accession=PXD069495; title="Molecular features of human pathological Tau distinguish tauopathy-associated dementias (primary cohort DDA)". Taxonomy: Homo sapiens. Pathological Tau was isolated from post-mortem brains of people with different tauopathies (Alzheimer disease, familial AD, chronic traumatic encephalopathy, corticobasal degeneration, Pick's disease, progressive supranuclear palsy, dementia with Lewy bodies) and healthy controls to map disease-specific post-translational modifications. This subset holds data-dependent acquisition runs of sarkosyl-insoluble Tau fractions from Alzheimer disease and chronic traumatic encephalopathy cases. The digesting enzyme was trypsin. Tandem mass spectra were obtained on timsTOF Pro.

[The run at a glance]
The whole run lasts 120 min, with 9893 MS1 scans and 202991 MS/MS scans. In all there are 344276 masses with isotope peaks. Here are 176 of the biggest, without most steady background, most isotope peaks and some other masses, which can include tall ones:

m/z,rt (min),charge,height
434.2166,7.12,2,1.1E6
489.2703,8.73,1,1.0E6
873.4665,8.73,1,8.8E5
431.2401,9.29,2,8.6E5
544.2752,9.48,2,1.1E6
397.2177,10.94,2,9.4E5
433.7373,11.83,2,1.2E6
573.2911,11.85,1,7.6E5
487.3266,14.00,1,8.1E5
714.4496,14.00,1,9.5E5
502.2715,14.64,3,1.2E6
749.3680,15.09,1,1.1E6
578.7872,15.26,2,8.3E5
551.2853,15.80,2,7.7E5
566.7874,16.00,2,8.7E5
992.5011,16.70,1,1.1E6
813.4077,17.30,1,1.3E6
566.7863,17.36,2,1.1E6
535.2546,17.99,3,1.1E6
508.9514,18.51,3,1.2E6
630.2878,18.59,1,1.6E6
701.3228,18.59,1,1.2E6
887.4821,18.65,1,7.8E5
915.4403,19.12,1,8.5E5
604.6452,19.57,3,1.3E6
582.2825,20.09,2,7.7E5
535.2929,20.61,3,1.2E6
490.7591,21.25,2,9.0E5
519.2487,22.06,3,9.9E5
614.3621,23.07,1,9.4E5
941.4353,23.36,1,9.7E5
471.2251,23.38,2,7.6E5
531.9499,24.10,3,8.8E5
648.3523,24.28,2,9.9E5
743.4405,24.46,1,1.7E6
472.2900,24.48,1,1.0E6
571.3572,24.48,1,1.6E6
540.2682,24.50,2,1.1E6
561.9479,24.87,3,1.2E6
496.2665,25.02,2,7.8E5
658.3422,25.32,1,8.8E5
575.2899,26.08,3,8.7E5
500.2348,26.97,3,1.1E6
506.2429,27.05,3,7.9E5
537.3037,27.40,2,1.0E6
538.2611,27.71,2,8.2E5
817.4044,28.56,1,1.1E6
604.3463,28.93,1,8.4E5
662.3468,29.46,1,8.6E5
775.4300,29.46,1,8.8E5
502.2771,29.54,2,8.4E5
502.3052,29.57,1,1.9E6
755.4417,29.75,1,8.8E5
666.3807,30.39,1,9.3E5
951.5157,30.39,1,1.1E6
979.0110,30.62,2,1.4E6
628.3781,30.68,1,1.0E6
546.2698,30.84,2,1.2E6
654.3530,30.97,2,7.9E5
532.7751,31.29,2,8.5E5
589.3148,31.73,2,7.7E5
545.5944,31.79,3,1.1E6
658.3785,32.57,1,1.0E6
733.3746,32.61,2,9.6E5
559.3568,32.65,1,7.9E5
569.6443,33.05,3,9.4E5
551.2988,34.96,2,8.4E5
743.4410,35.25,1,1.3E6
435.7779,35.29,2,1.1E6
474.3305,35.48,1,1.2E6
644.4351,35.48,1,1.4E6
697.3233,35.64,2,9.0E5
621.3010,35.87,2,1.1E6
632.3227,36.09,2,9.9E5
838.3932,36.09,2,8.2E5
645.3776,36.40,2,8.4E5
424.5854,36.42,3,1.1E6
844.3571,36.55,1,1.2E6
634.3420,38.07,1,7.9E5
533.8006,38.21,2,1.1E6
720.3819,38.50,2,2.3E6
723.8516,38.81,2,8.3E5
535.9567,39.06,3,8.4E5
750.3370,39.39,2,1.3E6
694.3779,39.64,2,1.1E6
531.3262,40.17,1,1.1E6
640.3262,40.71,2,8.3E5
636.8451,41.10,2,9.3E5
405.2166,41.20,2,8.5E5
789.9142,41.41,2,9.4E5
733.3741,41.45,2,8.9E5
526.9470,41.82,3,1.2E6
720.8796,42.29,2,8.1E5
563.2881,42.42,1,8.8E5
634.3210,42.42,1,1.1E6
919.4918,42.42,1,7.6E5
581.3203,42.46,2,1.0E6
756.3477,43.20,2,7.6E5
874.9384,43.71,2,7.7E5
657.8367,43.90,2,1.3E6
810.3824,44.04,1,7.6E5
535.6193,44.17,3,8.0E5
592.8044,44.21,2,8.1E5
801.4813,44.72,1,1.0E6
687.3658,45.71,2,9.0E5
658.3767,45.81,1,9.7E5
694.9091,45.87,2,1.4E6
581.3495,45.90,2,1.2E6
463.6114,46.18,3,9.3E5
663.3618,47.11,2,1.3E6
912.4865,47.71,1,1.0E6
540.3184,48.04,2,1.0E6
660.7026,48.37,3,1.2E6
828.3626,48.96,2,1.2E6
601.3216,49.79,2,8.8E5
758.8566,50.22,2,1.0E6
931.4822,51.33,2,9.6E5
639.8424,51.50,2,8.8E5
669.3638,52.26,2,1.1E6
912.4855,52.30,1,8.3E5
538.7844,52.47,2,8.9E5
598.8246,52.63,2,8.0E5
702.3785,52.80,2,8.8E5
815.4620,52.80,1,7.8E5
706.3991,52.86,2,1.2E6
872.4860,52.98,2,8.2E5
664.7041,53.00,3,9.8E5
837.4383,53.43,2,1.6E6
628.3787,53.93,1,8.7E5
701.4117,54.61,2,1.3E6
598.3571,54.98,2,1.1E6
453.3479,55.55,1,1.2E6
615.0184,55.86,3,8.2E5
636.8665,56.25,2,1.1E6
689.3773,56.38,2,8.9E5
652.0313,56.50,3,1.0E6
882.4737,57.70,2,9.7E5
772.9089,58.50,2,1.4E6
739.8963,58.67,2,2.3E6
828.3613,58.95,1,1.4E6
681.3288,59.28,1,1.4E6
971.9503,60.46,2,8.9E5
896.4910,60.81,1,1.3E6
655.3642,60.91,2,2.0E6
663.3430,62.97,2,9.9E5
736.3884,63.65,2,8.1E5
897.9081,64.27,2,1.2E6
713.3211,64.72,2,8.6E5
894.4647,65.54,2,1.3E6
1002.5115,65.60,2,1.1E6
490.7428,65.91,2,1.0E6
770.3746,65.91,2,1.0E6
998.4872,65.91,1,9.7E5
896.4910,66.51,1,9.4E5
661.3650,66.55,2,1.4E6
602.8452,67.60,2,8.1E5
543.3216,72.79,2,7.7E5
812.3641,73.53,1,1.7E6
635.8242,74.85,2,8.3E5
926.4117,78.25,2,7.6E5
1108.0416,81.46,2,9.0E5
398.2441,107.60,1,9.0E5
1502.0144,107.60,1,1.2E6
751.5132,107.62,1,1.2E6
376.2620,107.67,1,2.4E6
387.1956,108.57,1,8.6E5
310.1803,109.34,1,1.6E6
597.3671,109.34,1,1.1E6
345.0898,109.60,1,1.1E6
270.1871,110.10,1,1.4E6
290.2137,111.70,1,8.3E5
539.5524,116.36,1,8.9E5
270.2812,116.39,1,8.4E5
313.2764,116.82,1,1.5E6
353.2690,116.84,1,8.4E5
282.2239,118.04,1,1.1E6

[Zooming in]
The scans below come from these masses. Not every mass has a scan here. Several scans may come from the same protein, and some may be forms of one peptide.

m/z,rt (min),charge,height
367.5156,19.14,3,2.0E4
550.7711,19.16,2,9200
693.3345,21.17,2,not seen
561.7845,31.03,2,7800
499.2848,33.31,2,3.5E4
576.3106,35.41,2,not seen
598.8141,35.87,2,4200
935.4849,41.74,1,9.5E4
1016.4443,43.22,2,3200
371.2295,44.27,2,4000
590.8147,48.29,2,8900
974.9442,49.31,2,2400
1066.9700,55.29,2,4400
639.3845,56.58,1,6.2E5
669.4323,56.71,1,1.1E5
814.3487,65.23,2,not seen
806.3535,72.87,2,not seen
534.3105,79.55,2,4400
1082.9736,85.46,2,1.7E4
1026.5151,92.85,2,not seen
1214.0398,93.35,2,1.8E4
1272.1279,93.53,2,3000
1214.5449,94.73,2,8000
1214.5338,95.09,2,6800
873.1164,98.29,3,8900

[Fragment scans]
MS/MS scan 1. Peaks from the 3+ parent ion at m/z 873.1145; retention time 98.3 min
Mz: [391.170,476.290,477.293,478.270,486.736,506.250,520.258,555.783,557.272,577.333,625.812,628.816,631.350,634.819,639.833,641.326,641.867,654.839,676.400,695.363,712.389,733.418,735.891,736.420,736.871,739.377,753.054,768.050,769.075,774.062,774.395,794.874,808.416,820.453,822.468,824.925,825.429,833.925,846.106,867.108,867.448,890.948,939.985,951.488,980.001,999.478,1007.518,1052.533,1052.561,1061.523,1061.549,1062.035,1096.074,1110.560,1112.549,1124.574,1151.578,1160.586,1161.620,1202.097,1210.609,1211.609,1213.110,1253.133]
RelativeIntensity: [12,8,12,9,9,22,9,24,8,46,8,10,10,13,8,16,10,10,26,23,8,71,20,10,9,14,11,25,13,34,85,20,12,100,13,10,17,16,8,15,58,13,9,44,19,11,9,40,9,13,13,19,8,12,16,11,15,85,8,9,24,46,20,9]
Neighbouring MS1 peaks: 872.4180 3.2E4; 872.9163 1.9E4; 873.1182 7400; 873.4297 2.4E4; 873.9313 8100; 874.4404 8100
What each peak is:
476.290	y4
577.333	y5 +T
676.400	y6 +V
733.418	y7 +G
820.453	y8 +S
951.488	y9 +M
1052.533	y10 +T
1210.609	y12 +SA
980.001	y19++
1061.523	y20++ +Y
1160.586	y22++ +PT
774.062	y22+++
1202.097	y23++ +T[-18.0106]
654.839	b12++
833.925	b16++
1151.578	y22-H2O++
478.270	b5-H2O
641.326	b6-H2O
695.363	b13-H2O++
739.377	b14-NH3++
774.395	b15-H2O++
824.925	b16-H2O++
890.948	b17-NH3++
1213.110	b24-H2O++
867.108	precursor-H2O+++
867.448	precursor-NH3+++
825.429	b16-H2O++ isotope
1062.035	y20++ isotope
Sequence: LTT[-18.0106]PTYGDLNHLVSATMSGVTTSLR
Posterior probability: 0.45
Alternatives: LTTPT[-18.0106]YGDLNHLVSATMSGVTTSLR (0.25); LT[-18.0106]TPTYGDLNHLVSATMSGVTTSLR (0.15)
Protein: Tubulin beta-6 chain (TUBB6, Q9BUF5)

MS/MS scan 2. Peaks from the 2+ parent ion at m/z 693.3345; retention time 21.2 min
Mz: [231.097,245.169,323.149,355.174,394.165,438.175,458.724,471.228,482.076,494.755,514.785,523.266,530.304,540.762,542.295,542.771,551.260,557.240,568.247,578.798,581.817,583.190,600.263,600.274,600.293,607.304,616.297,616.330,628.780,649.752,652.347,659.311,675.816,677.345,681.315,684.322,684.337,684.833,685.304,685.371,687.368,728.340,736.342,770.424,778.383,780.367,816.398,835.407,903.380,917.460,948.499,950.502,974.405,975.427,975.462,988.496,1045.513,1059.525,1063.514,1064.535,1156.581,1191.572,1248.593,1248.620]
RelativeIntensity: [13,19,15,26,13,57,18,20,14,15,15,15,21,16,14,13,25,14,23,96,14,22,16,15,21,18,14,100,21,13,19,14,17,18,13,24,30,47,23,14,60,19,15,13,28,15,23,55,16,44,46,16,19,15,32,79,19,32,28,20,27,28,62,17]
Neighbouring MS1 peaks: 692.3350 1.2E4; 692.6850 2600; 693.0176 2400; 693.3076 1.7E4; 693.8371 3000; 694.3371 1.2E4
What each peak is:
677.345	y6
778.383	y7 +T
835.407	y8 +G
948.499	y9 +L
1063.514	y10 +D
1191.572	y11 +Q
1248.593	y12 +G
323.149	b3 +HGQ
438.175	b4 +D
551.260	b5 +L
355.174	b7++ +GT
780.367	b8 +A
1045.513	y10-H2O
523.266	y10-H2O++
616.297	y12-NH3++
684.322	precursor-H2O++
684.833	precursor-NH3++
Sequence: HGQDLGTAGSC[+71.0371]LR
Posterior probability: 0.99
Protein: Collagen alpha-1(IV) chain (COL4A1, P02462) (or a close relative)

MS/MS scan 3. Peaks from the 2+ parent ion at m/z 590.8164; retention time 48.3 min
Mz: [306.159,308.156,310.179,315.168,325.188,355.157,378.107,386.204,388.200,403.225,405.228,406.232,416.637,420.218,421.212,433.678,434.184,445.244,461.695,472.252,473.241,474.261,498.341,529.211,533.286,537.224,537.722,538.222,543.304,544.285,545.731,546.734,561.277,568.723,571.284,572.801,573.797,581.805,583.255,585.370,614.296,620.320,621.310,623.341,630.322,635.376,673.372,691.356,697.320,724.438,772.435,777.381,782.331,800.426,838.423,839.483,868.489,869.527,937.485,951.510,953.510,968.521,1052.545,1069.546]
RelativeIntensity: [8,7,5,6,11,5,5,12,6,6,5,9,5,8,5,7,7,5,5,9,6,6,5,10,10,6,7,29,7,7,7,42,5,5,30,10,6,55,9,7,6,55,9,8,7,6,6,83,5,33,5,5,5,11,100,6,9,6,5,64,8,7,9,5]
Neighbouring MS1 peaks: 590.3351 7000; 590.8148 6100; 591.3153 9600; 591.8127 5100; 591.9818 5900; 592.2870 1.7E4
What each peak is:
306.159	y2 +MR
405.228	y3 +V
533.286	y4 +Q
620.320	y5 +S
691.356	y6 +A
838.423	y7 +F
951.510	y8 +L
1052.545	y9 +T
388.200	y3-NH3
325.188	b3-H2O
472.252	b4-H2O
473.241	b4-NH3
630.322	b6-H2O
581.805	precursor-H2O++
315.168	int. SQV
386.204	int. ASQV
Sequence: QTLFASQVMR
Posterior probability: 0.99
Protein: Cytosolic purine 5'-nucleotidase (NT5C2, P49902)

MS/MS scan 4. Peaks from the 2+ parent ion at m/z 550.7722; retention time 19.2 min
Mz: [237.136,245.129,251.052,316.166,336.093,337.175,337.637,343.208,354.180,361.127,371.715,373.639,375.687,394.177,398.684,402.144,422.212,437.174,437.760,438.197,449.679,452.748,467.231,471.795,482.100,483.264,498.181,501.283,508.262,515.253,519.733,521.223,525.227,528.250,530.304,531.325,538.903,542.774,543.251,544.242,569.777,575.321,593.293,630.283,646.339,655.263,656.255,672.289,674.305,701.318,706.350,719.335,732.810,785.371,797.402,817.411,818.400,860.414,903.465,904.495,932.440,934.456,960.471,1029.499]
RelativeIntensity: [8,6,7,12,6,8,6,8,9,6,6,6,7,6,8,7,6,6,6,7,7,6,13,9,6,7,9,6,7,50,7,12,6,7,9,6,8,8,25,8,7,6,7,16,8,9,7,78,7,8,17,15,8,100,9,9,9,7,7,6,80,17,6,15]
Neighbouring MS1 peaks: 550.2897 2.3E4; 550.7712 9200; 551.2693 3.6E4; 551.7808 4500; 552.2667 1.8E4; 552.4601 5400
What each peak is:
543.251	y4
672.289	y5 +E
785.371	y6 +I
932.440	y7 +F
1029.499	y8 +P
515.253	y8++
316.166	b3 +APF
655.263	y5-NH3
245.129	int. PF
498.181	int. EC[+71.0371]HG
Sequence: APFIEC[+71.0371]HGR
Posterior probability: 0.99
Protein: Collagen alpha-1(IV) chain (COL4A1, P02462) (or a close relative)

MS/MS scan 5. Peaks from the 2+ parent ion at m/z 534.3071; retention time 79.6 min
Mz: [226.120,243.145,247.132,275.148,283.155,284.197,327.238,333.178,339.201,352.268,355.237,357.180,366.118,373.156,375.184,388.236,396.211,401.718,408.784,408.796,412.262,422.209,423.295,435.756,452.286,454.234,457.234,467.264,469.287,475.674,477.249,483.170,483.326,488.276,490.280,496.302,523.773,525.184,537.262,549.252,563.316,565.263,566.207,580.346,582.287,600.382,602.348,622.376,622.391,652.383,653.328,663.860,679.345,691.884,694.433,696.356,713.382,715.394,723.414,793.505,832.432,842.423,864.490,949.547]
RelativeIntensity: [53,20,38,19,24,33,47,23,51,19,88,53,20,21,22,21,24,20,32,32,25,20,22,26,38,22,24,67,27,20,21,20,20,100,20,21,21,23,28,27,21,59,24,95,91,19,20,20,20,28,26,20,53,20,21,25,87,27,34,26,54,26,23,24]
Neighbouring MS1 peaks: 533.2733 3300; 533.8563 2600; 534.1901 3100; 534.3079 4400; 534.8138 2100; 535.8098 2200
What each peak is:
247.132	y2 +DL
375.184	y3 +Q
488.276	y4 +I
713.382	y6 +PQ
284.197	b3 +LGL
355.237	b4 +A
452.286	b5 +P
580.346	b6 +Q
357.180	y3-H2O
696.356	y6-NH3
563.316	b6-NH3
327.238	a4
339.201	int. PQI
467.264	int. PQIQ
582.287	int. PQIQD
Sequence: LGLAPQIQDL
Posterior probability: 0.95
Protein: Ras GTPase-activating-like protein IQGAP1 (IQGAP1, P46940) (or a close relative)

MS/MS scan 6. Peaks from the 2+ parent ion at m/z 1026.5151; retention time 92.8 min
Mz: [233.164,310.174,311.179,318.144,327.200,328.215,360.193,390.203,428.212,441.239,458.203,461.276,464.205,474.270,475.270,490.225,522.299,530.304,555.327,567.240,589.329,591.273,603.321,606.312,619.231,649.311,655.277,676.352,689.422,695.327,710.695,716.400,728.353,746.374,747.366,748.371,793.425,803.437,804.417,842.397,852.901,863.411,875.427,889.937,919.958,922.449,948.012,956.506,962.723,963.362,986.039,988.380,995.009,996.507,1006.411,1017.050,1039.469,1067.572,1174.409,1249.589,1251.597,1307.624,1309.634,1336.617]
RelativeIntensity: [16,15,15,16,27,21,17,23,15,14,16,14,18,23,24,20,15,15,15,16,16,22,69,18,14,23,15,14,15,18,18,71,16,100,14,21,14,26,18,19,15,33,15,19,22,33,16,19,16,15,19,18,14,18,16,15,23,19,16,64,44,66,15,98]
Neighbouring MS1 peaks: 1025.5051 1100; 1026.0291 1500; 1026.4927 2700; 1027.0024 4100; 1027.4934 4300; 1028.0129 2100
What each peak is:
522.299	y4
922.449	y8
1249.589	y11 +PTE
1336.617	y12 +S
863.411	y15++ +FEI
919.958	y16++ +I
327.200	b3 +NVI
474.270	b4 +F
603.321	b5 +E
716.400	b6 +I
803.437	b7 +S
310.174	b3-NH3
390.203	int. IFE
Sequence: NVIFEISPTEEVGDFEVK
Posterior probability: 0.90
Protein: Ras GTPase-activating-like protein IQGAP1 (IQGAP1, P46940)

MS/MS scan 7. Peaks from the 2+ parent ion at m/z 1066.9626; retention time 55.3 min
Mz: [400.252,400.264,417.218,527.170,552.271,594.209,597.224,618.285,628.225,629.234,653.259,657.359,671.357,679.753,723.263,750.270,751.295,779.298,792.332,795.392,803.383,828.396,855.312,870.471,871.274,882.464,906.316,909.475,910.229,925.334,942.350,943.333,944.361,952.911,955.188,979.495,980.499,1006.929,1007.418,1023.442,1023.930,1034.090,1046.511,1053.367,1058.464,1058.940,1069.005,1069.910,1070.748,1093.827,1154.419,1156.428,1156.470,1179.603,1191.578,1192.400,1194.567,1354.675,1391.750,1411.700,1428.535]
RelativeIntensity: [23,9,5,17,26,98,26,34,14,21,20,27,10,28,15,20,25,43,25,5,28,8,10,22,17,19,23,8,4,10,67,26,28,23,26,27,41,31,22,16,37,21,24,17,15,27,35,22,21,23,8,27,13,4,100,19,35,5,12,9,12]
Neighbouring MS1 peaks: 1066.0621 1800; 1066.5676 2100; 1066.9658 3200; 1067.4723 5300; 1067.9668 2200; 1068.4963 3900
What each peak is:
400.252	y4
671.357	y6 +PC[+71.0371]
882.464	y8 +PN
979.495	y9 +P
1191.578	y11 +PD
594.209	b5
779.298	b7 +QG
942.350	b8 +Y
1154.419	b10 +PD
925.334	b8-NH3
751.295	a7
1058.464	precursor-NH3++
Sequence: DFSEDQGYPDPPNPC[+71.0371]PVGK
Posterior probability: 0.90
Protein: Neuroendocrine protein 7B2 (SCG5, P05408)

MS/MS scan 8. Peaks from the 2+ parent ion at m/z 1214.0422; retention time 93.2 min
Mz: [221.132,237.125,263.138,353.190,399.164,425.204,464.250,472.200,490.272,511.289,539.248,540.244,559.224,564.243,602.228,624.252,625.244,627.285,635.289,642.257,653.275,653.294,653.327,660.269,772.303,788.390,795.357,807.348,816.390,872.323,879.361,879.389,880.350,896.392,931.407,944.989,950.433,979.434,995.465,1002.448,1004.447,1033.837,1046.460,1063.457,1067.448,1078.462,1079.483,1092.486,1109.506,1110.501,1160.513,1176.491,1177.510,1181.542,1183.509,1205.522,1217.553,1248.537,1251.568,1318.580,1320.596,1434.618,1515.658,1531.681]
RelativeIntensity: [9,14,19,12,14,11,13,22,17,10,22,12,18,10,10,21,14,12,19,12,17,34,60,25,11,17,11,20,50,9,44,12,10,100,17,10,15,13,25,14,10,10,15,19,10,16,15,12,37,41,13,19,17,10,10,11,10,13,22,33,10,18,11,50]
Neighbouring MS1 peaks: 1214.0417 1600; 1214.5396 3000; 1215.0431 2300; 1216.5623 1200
What each peak is:
237.125	y2 +FA
425.204	y4 +ST
539.248	y5 +N
653.294	y6 +N
896.392	y8 +GW
995.465	y9 +V
1109.506	y10 +N
1251.568	y12 +AA
263.138	b2 +VY
490.272	b4 +IN
653.327	b5 +Y
816.390	b6 +Y
931.407	b7 +D
1176.491	b9 +MN
1318.580	b11 +AA
1531.681	b13 +NV
635.289	y6-H2O
879.361	y8-NH3
1092.486	y10-NH3
1205.522	precursor-NH3++
1110.501	y10 isotope
Sequence: VYINYYDMNAANVGWNNSTFA
Posterior probability: 0.99
Protein: Macrophage migration inhibitory factor (MIF, P14174)

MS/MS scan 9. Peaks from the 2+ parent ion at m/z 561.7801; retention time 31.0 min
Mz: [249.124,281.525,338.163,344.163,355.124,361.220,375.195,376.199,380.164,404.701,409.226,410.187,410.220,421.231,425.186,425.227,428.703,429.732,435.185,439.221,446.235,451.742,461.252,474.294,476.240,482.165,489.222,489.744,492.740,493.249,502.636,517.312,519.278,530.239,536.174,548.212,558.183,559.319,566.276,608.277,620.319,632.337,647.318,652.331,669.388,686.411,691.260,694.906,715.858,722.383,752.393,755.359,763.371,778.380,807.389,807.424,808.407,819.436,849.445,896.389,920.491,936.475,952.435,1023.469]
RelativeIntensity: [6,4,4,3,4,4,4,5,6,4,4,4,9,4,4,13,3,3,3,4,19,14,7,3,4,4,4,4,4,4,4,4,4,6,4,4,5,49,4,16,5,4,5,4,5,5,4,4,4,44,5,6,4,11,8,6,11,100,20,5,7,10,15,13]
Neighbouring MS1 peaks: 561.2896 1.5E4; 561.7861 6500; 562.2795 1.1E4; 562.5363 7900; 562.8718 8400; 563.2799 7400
What each peak is:
375.195	y3 +EAR
446.235	y4 +A
559.319	y5 +L
722.383	y6 +Y
819.436	y7 +P
410.220	y7++
920.491	y8 +T
451.742	y8-H2O++
Sequence: SDTPYLAEAR
Posterior probability: 0.99
Protein: Phosphatase and actin regulator 1 (PHACTR1, Q9C0D0)

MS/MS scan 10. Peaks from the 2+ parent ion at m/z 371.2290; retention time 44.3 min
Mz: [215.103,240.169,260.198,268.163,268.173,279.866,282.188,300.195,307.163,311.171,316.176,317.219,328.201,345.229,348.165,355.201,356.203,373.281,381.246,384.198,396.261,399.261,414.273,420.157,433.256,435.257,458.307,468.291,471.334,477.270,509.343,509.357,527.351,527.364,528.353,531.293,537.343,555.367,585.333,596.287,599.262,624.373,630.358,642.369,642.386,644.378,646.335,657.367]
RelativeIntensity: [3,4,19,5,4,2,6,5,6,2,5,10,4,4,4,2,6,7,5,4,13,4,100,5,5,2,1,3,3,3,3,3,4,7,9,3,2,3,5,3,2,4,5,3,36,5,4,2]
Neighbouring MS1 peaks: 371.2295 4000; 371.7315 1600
What each peak is:
260.198	y2 +LK
317.219	y3 +G
414.273	y4 +P
642.386	y6 +DI
215.103	b2 +VD
396.261	y4-H2O
624.373	y6-H2O
300.195	a3
Sequence: VDIPGLK
Posterior probability: 0.99
Protein: Tenascin (TNC, P24821)

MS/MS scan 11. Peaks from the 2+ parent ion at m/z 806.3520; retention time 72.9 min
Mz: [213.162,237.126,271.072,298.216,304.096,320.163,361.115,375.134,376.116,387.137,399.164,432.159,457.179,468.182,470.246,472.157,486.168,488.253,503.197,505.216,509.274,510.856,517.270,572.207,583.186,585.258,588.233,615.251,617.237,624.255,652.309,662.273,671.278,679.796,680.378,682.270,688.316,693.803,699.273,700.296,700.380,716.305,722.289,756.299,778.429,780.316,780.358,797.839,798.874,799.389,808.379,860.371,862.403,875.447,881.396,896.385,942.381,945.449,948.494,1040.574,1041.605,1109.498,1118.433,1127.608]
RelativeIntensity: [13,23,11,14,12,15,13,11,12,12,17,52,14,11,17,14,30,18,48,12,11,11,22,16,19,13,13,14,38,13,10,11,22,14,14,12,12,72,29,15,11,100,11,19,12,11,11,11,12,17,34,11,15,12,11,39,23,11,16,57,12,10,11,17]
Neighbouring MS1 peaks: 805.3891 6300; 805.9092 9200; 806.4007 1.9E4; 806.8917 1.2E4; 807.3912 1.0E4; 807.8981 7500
Compared with scan 8, this peptide measures about 815.38 Da lighter. Shared peaks include scan 8's y2, y8 and y10. Shifted by that mass: that scan's b9 to 361.115 (b3 here), b11 to 503.197 (b5 here), b13 to 716.305 (b7 here).
What each peak is:
237.126	y2 +FA
896.385	y8
1109.498	y10 +NV
361.115	b3 +DMN
432.159	b4 +A
503.197	b5 +A
617.237	b6 +N
716.305	b7 +V
320.163	y3-H2O
486.168	b5-NH3
699.273	b7-NH3
756.299	b8-NH3
942.381	b9-NH3
688.316	a7
797.839	precursor-NH3++
Sequence: DMNAANVGWNNSTFA
Posterior probability: 0.75
Protein: Macrophage migration inhibitory factor (MIF, P14174), if the peptide is right

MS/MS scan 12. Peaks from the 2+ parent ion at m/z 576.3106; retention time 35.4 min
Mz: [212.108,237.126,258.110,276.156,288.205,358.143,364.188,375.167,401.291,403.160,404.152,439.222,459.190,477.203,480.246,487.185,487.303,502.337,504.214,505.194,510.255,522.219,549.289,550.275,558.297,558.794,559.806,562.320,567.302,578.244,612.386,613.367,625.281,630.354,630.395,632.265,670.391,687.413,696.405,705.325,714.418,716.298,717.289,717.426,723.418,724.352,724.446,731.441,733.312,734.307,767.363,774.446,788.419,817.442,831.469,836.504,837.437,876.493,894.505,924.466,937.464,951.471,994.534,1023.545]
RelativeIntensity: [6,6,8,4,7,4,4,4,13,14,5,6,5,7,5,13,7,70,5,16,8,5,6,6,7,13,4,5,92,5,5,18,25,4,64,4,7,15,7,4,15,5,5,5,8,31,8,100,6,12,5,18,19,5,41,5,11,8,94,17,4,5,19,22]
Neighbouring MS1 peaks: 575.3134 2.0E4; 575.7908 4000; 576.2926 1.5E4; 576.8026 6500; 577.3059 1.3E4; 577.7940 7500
What each peak is:
288.205	y2 +LR
401.291	y3 +I
502.337	y4 +T
630.395	y5 +Q
731.441	y6 +T
894.505	y7 +Y
1023.545	y8 +E
258.110	b2 +QE
522.219	b4 +YT
612.386	y5-H2O
613.367	y5-NH3
714.418	y6-NH3
876.493	y7-H2O
403.160	b3-H2O
404.152	b3-NH3
504.214	b4-H2O
505.194	b4-NH3
632.265	b5-H2O
733.312	b6-H2O
734.307	b6-NH3
567.302	precursor-H2O++
Sequence: QEYTQTILR
Posterior probability: 0.99
Protein: Calretinin (CALB2, P22676)

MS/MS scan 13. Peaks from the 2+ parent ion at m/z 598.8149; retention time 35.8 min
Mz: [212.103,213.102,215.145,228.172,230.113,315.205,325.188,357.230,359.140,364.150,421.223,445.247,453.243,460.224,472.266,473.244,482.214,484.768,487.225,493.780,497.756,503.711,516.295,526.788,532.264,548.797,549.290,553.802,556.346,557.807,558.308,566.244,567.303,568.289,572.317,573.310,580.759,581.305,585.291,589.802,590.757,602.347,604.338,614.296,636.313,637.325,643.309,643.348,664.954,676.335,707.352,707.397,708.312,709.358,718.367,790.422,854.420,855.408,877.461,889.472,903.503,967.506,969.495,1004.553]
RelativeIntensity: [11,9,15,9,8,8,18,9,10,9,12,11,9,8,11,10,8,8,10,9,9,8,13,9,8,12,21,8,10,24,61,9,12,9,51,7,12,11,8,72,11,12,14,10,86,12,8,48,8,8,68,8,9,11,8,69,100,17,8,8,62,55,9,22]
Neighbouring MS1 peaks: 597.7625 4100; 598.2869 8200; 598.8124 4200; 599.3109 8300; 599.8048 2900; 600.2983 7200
Compared with scan 3, this peptide measures about 16.00 Da heavier. Moved by the same mass: scan 3's y3 to 421.223, y5 to 636.313, y6 to 707.352, y7 to 854.420, y8 to 967.506.
What each peak is:
421.223	y3 +VM[+15.9949]R
636.313	y5 +SQ
707.352	y6 +A
854.420	y7 +F
967.506	y8 +L
230.113	b2 +QT
572.317	y5-CH4SO
643.348	y6-CH4SO
790.422	y7-CH4SO
903.503	y8-CH4SO
1004.553	y9-CH4SO
212.103	b2-H2O
325.188	b3-H2O
473.244	b4-NH3
315.205	a3
589.802	precursor-H2O++
Sequence: QTLFASQVM[+15.9949]R
Posterior probability: 0.99
Protein: Cytosolic purine 5'-nucleotidase (NT5C2, P49902)

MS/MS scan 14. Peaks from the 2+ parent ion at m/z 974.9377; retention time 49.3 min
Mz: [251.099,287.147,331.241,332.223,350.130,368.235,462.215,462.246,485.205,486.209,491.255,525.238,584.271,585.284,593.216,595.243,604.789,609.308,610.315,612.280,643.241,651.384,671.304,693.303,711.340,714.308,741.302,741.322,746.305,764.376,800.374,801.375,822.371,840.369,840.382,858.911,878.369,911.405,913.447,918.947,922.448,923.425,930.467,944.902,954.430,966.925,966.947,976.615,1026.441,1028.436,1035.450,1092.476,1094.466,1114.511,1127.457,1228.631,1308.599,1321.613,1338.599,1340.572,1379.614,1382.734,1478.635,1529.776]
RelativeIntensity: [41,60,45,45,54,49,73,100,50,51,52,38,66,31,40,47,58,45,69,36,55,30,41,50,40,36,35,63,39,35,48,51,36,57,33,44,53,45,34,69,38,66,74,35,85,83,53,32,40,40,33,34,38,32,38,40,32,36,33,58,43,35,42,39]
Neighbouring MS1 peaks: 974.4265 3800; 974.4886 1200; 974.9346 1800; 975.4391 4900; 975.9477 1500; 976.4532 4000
What each peak is:
609.308	y4
923.425	y7 +AQD
604.789	y10++ +VAD
800.374	y13++ +YVE
350.130	b3 +FSD
741.302	b6 +YVE
840.382	b7 +V
911.405	b8 +A
1026.441	b9 +D
1340.572	b12 +AQD
1092.476	y9-NH3
822.371	b7-H2O
Sequence: FSDYVEVADAQDYDRR
Posterior probability: 0.90
Protein: Phosphatase and actin regulator 1 (PHACTR1, Q9C0D0)

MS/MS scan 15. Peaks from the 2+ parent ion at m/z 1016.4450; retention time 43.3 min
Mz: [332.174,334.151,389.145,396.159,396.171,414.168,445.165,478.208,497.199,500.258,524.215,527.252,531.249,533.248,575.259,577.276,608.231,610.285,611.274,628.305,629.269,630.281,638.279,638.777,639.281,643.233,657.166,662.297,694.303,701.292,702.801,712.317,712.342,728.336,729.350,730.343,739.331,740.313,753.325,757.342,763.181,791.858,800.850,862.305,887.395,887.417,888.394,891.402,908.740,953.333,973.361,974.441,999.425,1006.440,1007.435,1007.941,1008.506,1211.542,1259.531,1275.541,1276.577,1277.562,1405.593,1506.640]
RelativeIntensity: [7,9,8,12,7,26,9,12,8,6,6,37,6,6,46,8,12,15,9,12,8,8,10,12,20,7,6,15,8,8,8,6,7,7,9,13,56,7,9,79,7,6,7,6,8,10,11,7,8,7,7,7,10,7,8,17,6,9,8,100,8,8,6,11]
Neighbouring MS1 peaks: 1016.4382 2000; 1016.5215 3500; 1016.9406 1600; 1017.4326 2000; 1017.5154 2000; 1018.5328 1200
What each peak is:
478.208	y3 +C[+71.0371]ER
575.259	y4 +P
662.297	y5 +S
887.395	y7 +PQ
974.441	y8 +S
1275.541	y11 +PGM[+15.9949]
638.279	y11++
702.801	y12++ +E
753.325	y13++ +T
891.402	y15++ +YL
414.168	b3 +YSY
527.252	b4 +L
628.305	b5 +T
757.342	b6 +E
629.269	y11-H2O++
800.850	y14-H2O++
396.159	b3-H2O
610.285	b5-H2O
739.331	b6-H2O
729.350	a6
1007.435	precursor-H2O++
1007.941	precursor-NH3++
638.777	y11++ isotope
Sequence: YSYLTEPGM[+15.9949]SPQSPC[+71.0371]ER
Posterior probability: 0.99
Protein: Isoform 2 of Ankyrin-3 (ANK3, Q12955-4) (or a close relative)

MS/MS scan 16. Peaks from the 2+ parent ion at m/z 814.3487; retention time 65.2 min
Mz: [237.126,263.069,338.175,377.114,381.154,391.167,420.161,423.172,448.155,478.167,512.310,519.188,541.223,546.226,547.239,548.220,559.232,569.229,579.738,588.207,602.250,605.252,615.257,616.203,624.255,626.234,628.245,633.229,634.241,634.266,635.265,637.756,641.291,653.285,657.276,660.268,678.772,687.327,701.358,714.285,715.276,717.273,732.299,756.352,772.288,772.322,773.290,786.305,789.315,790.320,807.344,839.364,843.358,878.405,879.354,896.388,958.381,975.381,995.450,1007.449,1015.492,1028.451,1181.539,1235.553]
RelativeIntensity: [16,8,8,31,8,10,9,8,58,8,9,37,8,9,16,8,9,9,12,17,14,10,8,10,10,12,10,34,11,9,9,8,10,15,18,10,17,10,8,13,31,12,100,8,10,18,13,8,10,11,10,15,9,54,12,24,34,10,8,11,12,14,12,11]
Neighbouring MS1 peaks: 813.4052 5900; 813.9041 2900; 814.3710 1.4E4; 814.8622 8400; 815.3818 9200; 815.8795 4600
Against scan 8, the neutral mass is about 799.39 Da lighter. The peaks in common include that scan's y2, y6, y8 and y9. Shifted by that mass: scan 8's b9 to 377.114 (b3 here), b11 to 519.188 (b5 here), b13 to 732.299 (b7 here).
What each peak is:
237.126	y2 +FA
338.175	y3 +T
653.285	y6 +NNS
839.364	y7 +W
896.388	y8 +G
995.450	y9 +V
263.069	b2 +DM[+15.9949]
377.114	b3 +N
448.155	b4 +A
519.188	b5 +A
633.229	b6 +N
732.299	b7 +V
789.315	b8 +G
975.381	b9 +W
879.354	y8-NH3
569.229	b6-CH4SO
616.203	b6-NH3
714.285	b7-H2O
715.276	b7-NH3
772.288	b8-NH3
958.381	b9-NH3
Sequence: DM[+15.9949]NAANVGWNNSTFA
Posterior probability: 0.99
Protein: Macrophage migration inhibitory factor (MIF, P14174)

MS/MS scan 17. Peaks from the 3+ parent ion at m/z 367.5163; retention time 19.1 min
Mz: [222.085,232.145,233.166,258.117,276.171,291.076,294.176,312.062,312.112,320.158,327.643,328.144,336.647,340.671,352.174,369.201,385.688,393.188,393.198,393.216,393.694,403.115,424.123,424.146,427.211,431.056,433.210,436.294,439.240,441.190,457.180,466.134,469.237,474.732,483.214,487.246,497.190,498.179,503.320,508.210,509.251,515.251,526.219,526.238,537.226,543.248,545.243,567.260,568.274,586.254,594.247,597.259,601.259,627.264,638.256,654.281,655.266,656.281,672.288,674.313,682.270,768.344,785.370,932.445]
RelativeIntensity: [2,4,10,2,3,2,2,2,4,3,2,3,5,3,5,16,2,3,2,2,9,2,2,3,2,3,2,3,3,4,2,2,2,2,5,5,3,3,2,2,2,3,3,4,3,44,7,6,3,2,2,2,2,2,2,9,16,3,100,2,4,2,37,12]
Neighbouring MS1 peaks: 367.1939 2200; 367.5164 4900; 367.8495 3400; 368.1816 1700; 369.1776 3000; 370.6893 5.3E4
Same neutral mass as scan 4, in a different charge state and at about the same time. The peaks in common include scan 4's y4, y5, y6, y7 and y8++.
What each peak is:
369.201	y3 +HGR
543.248	y4 +C[+71.0371]
672.288	y5 +E
336.647	y5++
785.370	y6 +I
393.188	y6++
932.445	y7 +F
515.251	y8++ +P
352.174	y3-NH3
526.219	y4-NH3
654.281	y5-H2O
655.266	y5-NH3
327.643	y5-H2O++
768.344	y6-NH3
312.112	int. C[+71.0371]H
498.179	int. EC[+71.0371]HG
Sequence: APFIEC[+71.0371]HGR
Posterior probability: 0.99
Protein: Collagen alpha-1(IV) chain (COL4A1, P02462) (or a close relative)

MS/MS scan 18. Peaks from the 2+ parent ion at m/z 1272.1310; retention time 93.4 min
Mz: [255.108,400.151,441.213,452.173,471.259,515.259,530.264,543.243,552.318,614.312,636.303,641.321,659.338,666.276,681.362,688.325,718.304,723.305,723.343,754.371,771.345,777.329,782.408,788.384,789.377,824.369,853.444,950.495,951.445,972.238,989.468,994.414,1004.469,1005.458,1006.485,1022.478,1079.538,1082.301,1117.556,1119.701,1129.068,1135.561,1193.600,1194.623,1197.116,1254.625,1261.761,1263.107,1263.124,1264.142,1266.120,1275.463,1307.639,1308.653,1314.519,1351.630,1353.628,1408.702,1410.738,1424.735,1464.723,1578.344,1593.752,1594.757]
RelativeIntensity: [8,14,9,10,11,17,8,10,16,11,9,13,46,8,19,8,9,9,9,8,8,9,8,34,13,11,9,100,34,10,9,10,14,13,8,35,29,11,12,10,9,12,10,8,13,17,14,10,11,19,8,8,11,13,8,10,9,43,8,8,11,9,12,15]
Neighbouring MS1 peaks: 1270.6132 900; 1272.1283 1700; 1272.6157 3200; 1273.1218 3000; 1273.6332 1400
What each peak is:
552.318	y4
681.362	y5 +E
782.408	y6 +T
853.444	y7 +A
950.495	y8 +P
1079.538	y9 +E
1307.639	y11 +DL
1408.702	y12 +T
659.338	b7
788.384	b8 +E
951.445	b9 +Y
1022.478	b10 +A
1135.561	b11 +L
1351.630	b13 +TD
1464.723	b14 +L
1593.752	b15 +E
441.213	b5-H2O
543.243	b6-NH3
641.321	b7-H2O
771.345	b8-NH3
1004.469	b10-H2O
1005.458	b10-NH3
1117.556	b11-H2O
1263.124	precursor-H2O++
1308.653	y11 isotope
1594.757	b15 isotope
Sequence: TVSGNTVEYALTDLEPATEYTLR
Posterior probability: 0.99
Protein: Tenascin (TNC, P24821)

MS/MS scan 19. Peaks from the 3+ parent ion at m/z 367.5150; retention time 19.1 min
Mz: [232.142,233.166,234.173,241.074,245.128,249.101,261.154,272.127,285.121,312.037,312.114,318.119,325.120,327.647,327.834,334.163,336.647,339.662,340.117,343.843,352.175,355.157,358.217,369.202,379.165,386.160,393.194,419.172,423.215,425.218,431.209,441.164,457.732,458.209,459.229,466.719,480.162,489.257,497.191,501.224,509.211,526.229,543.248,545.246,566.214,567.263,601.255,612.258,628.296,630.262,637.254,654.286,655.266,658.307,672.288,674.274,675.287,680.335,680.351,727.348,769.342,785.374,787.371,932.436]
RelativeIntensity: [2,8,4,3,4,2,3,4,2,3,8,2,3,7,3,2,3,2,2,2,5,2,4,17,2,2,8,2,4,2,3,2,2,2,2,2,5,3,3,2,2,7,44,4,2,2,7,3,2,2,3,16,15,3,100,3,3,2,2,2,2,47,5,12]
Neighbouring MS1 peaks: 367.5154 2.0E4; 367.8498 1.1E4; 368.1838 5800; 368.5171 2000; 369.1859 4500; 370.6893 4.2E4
Same precursor as scan 17 and at about the same time. The peaks in common include scan 17's y3, y4, y5, y5++, y6, y6++ and y7.
What each peak is:
232.142	y2 +GR
369.202	y3 +H
543.248	y4 +C[+71.0371]
272.127	y4++
672.288	y5 +E
336.647	y5++
785.374	y6 +I
393.194	y6++
932.436	y7 +F
466.719	y7++
352.175	y3-NH3
526.229	y4-NH3
654.286	y5-H2O
655.266	y5-NH3
327.647	y5-H2O++
458.209	y7-NH3++
245.128	int. PF
312.114	int. C[+71.0371]H
Sequence: APFIEC[+71.0371]HGR
Posterior probability: 0.99
Protein: Collagen alpha-1(IV) chain (COL4A1, P02462) (or a close relative)

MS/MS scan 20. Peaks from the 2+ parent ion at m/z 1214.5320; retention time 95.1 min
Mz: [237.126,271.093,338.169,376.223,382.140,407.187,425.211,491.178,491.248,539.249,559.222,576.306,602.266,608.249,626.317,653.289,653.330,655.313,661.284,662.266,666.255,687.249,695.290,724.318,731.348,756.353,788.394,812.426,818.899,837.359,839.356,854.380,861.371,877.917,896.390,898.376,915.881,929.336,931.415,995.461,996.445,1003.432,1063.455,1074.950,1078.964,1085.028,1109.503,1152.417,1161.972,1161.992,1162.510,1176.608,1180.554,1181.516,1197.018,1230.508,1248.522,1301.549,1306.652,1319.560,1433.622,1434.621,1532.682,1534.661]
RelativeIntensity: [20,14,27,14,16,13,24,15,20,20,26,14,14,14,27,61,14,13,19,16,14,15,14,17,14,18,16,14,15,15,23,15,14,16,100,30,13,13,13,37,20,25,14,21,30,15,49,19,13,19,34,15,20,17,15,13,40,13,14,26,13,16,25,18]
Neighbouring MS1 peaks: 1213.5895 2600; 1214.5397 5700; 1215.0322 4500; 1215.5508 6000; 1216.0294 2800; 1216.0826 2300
Against scan 8, this peptide measures about 0.98 Da heavier. The peaks in common include scan 8's b7, y2, y4, y5, y6, y8, y9 and y10. Moved by the same mass: that scan's b11 to 1319.560, b13 to 1532.682.
What each peak is:
237.126	y2 +FA
338.169	y3 +T
425.211	y4 +S
539.249	y5 +N
653.289	y6 +N
839.356	y7 +W
896.390	y8 +G
995.461	y9 +V
1109.503	y10 +N
1180.554	y11 +A
376.223	b3 +VYI
653.330	b5 +NY
931.415	b7 +YD
1248.522	b10 +MN[+0.9840]A
1319.560	b11 +A
1433.622	b12 +N
1532.682	b13 +V
407.187	y4-H2O
1162.510	y11-H2O
1230.508	b10-H2O
1301.549	b11-H2O
1434.621	b12 isotope
Sequence: VYINYYDMN[+0.9840]AANVGWNNSTFA
Posterior probability: 0.80
Alternatives: VYIN[+0.9840]YYDMNAANVGWNNSTFA (0.10)
Protein: Macrophage migration inhibitory factor (MIF, P14174)

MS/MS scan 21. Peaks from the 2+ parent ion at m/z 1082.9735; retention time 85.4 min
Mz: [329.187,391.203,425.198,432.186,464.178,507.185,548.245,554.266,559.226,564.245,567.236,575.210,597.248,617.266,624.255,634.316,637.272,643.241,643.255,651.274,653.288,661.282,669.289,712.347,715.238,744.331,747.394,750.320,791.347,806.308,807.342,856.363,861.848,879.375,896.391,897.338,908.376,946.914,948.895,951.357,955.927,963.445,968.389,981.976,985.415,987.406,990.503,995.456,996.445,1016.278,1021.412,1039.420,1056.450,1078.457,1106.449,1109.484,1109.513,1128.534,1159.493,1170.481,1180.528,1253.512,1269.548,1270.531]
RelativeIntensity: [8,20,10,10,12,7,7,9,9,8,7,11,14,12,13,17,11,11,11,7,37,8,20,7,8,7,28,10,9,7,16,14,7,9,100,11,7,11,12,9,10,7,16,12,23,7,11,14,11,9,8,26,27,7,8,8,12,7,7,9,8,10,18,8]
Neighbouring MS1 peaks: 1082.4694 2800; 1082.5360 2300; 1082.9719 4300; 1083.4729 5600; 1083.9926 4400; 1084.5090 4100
Against scan 8, the neutral mass is about 262.14 Da lighter. Recurring here: that scan's y4, y6, y8, y9 and y10. Moved by the same mass: scan 8's b11 to 1056.450 (b9 here), b13 to 1269.548 (b11 here).
What each peak is:
425.198	y4
653.288	y6 +NN
896.391	y8 +GW
995.456	y9 +V
1109.513	y10 +N
1180.528	y11 +A
391.203	b3 +INY
554.266	b4 +Y
669.289	b5 +D
985.415	b8 +MNA
1056.450	b9 +A
1170.481	b10 +N
1269.548	b11 +V
879.375	y8-NH3
651.274	b5-H2O
897.338	b7-NH3
968.389	b8-NH3
1039.420	b9-NH3
Sequence: INYYDMNAANVGWNNSTFA
Posterior probability: 0.99
Protein: Macrophage migration inhibitory factor (MIF, P14174)

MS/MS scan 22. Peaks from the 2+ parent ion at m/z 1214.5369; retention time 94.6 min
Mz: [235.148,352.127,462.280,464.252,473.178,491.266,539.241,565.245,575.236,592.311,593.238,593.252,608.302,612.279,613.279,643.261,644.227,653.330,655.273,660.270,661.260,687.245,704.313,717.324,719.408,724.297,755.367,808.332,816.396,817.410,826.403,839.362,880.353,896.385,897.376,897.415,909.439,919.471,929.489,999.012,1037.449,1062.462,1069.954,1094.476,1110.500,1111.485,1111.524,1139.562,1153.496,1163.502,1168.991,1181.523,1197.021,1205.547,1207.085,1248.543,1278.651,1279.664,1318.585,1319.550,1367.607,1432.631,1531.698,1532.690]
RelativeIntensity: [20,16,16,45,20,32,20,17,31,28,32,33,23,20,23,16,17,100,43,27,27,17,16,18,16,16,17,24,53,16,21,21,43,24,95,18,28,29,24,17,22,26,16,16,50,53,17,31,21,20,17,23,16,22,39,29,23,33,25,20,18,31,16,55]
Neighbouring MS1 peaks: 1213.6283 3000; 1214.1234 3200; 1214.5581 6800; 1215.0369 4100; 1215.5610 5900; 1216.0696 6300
Compared with scan 8, this peptide measures about 0.99 Da heavier. Shared peaks include that scan's b5, b6, b11, b13 and y5. Shifted by that mass: scan 8's y8 to 897.376, y10 to 1110.500.
What each peak is:
539.241	y5
897.376	y8 +GWN[+0.9840]
1110.500	y10 +NV
1181.523	y11 +A
653.330	b5
816.396	b6 +Y
1062.462	b8 +DM
1318.585	b11 +NAA
1432.631	b12 +N
1531.698	b13 +V
880.353	y8-NH3
1163.502	y11-H2O
235.148	a2
1205.547	precursor-H2O++
473.178	int. GWN[+0.9840]N
Sequence: VYINYYDMNAANVGWN[+0.9840]NSTFA
Posterior probability: 0.65
Alternatives: VYINYYDMNAANVGWNN[+0.9840]STFA (0.20)
Protein: Macrophage migration inhibitory factor (MIF, P14174)

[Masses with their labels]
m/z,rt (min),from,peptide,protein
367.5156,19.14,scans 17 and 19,APFIEC[+71.0371]HGR,COL4A1 (or a close relative)
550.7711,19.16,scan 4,APFIEC[+71.0371]HGR,COL4A1 (or a close relative)
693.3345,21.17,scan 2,HGQDLGTAGSC[+71.0371]LR,COL4A1 (or a close relative)
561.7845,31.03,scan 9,SDTPYLAEAR,PHACTR1
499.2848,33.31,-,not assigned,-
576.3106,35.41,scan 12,QEYTQTILR,CALB2
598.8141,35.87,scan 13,QTLFASQVM[+15.9949]R,NT5C2
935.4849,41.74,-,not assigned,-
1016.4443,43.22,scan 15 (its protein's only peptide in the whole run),YSYLTEPGM[+15.9949]SPQSPC[+71.0371]ER,ANK3 (or a close relative) (rests on one peptide)
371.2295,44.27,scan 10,VDIPGLK,TNC
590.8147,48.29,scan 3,QTLFASQVMR,NT5C2
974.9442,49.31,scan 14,FSDYVEVADAQDYDRR,PHACTR1
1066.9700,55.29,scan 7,DFSEDQGYPDPPNPC[+71.0371]PVGK,SCG5
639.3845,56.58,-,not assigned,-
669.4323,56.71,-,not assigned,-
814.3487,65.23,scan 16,DM[+15.9949]NAANVGWNNSTFA,MIF
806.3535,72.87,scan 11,DMNAANVGWNNSTFA (uncertain),"MIF, if the peptide is right"
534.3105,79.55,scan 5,LGLAPQIQDL,IQGAP1 (or a close relative)
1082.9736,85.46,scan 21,INYYDMNAANVGWNNSTFA,MIF
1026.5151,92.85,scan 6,NVIFEISPTEEVGDFEVK,IQGAP1
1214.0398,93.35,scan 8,VYINYYDMNAANVGWNNSTFA,MIF
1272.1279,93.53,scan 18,TVSGNTVEYALTDLEPATEYTLR,TNC
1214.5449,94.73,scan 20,VYINYYDMN[+0.9840]AANVGWNNSTFA (site uncertain),MIF
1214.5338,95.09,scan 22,VYINYYDMNAANVGWN[+0.9840]NSTFA (site uncertain),MIF
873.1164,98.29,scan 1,LTT[-18.0106]PTYGDLNHLVSATMSGVTTSLR (site uncertain),TUBB6

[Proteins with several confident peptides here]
- Scans 2, 4, 17 and 19: 2 peptides of Collagen alpha-1(IV) chain (COL4A1, P02462). These scans cover residues 1483-1495 and 1611-1619 of its 1669 residues. Each could also come from a close relative.
- Scans 5 and 6: 2 peptides of Ras GTPase-activating-like protein IQGAP1 (IQGAP1, P46940). These scans cover residues 162-171 and 1587-1604 of its 1657 residues. 1 of the peptides could also come from a close relative.
- Scans 8, 16, 20, 21 and 22: 3 peptides of Macrophage migration inhibitory factor (MIF, P14174). These scans cover residues 95-115 of its 115 residues. Scan 11 may belong here too.
- Scans 9 and 14: 2 peptides of Phosphatase and actin regulator 1 (PHACTR1, Q9C0D0). These scans cover residues 67-76 and 522-537 of its 580 residues.
- Scans 10 and 18: 2 peptides of Tenascin (TNC, P24821). These scans cover residues 1129-1135 and 1844-1866 of its 2201 residues.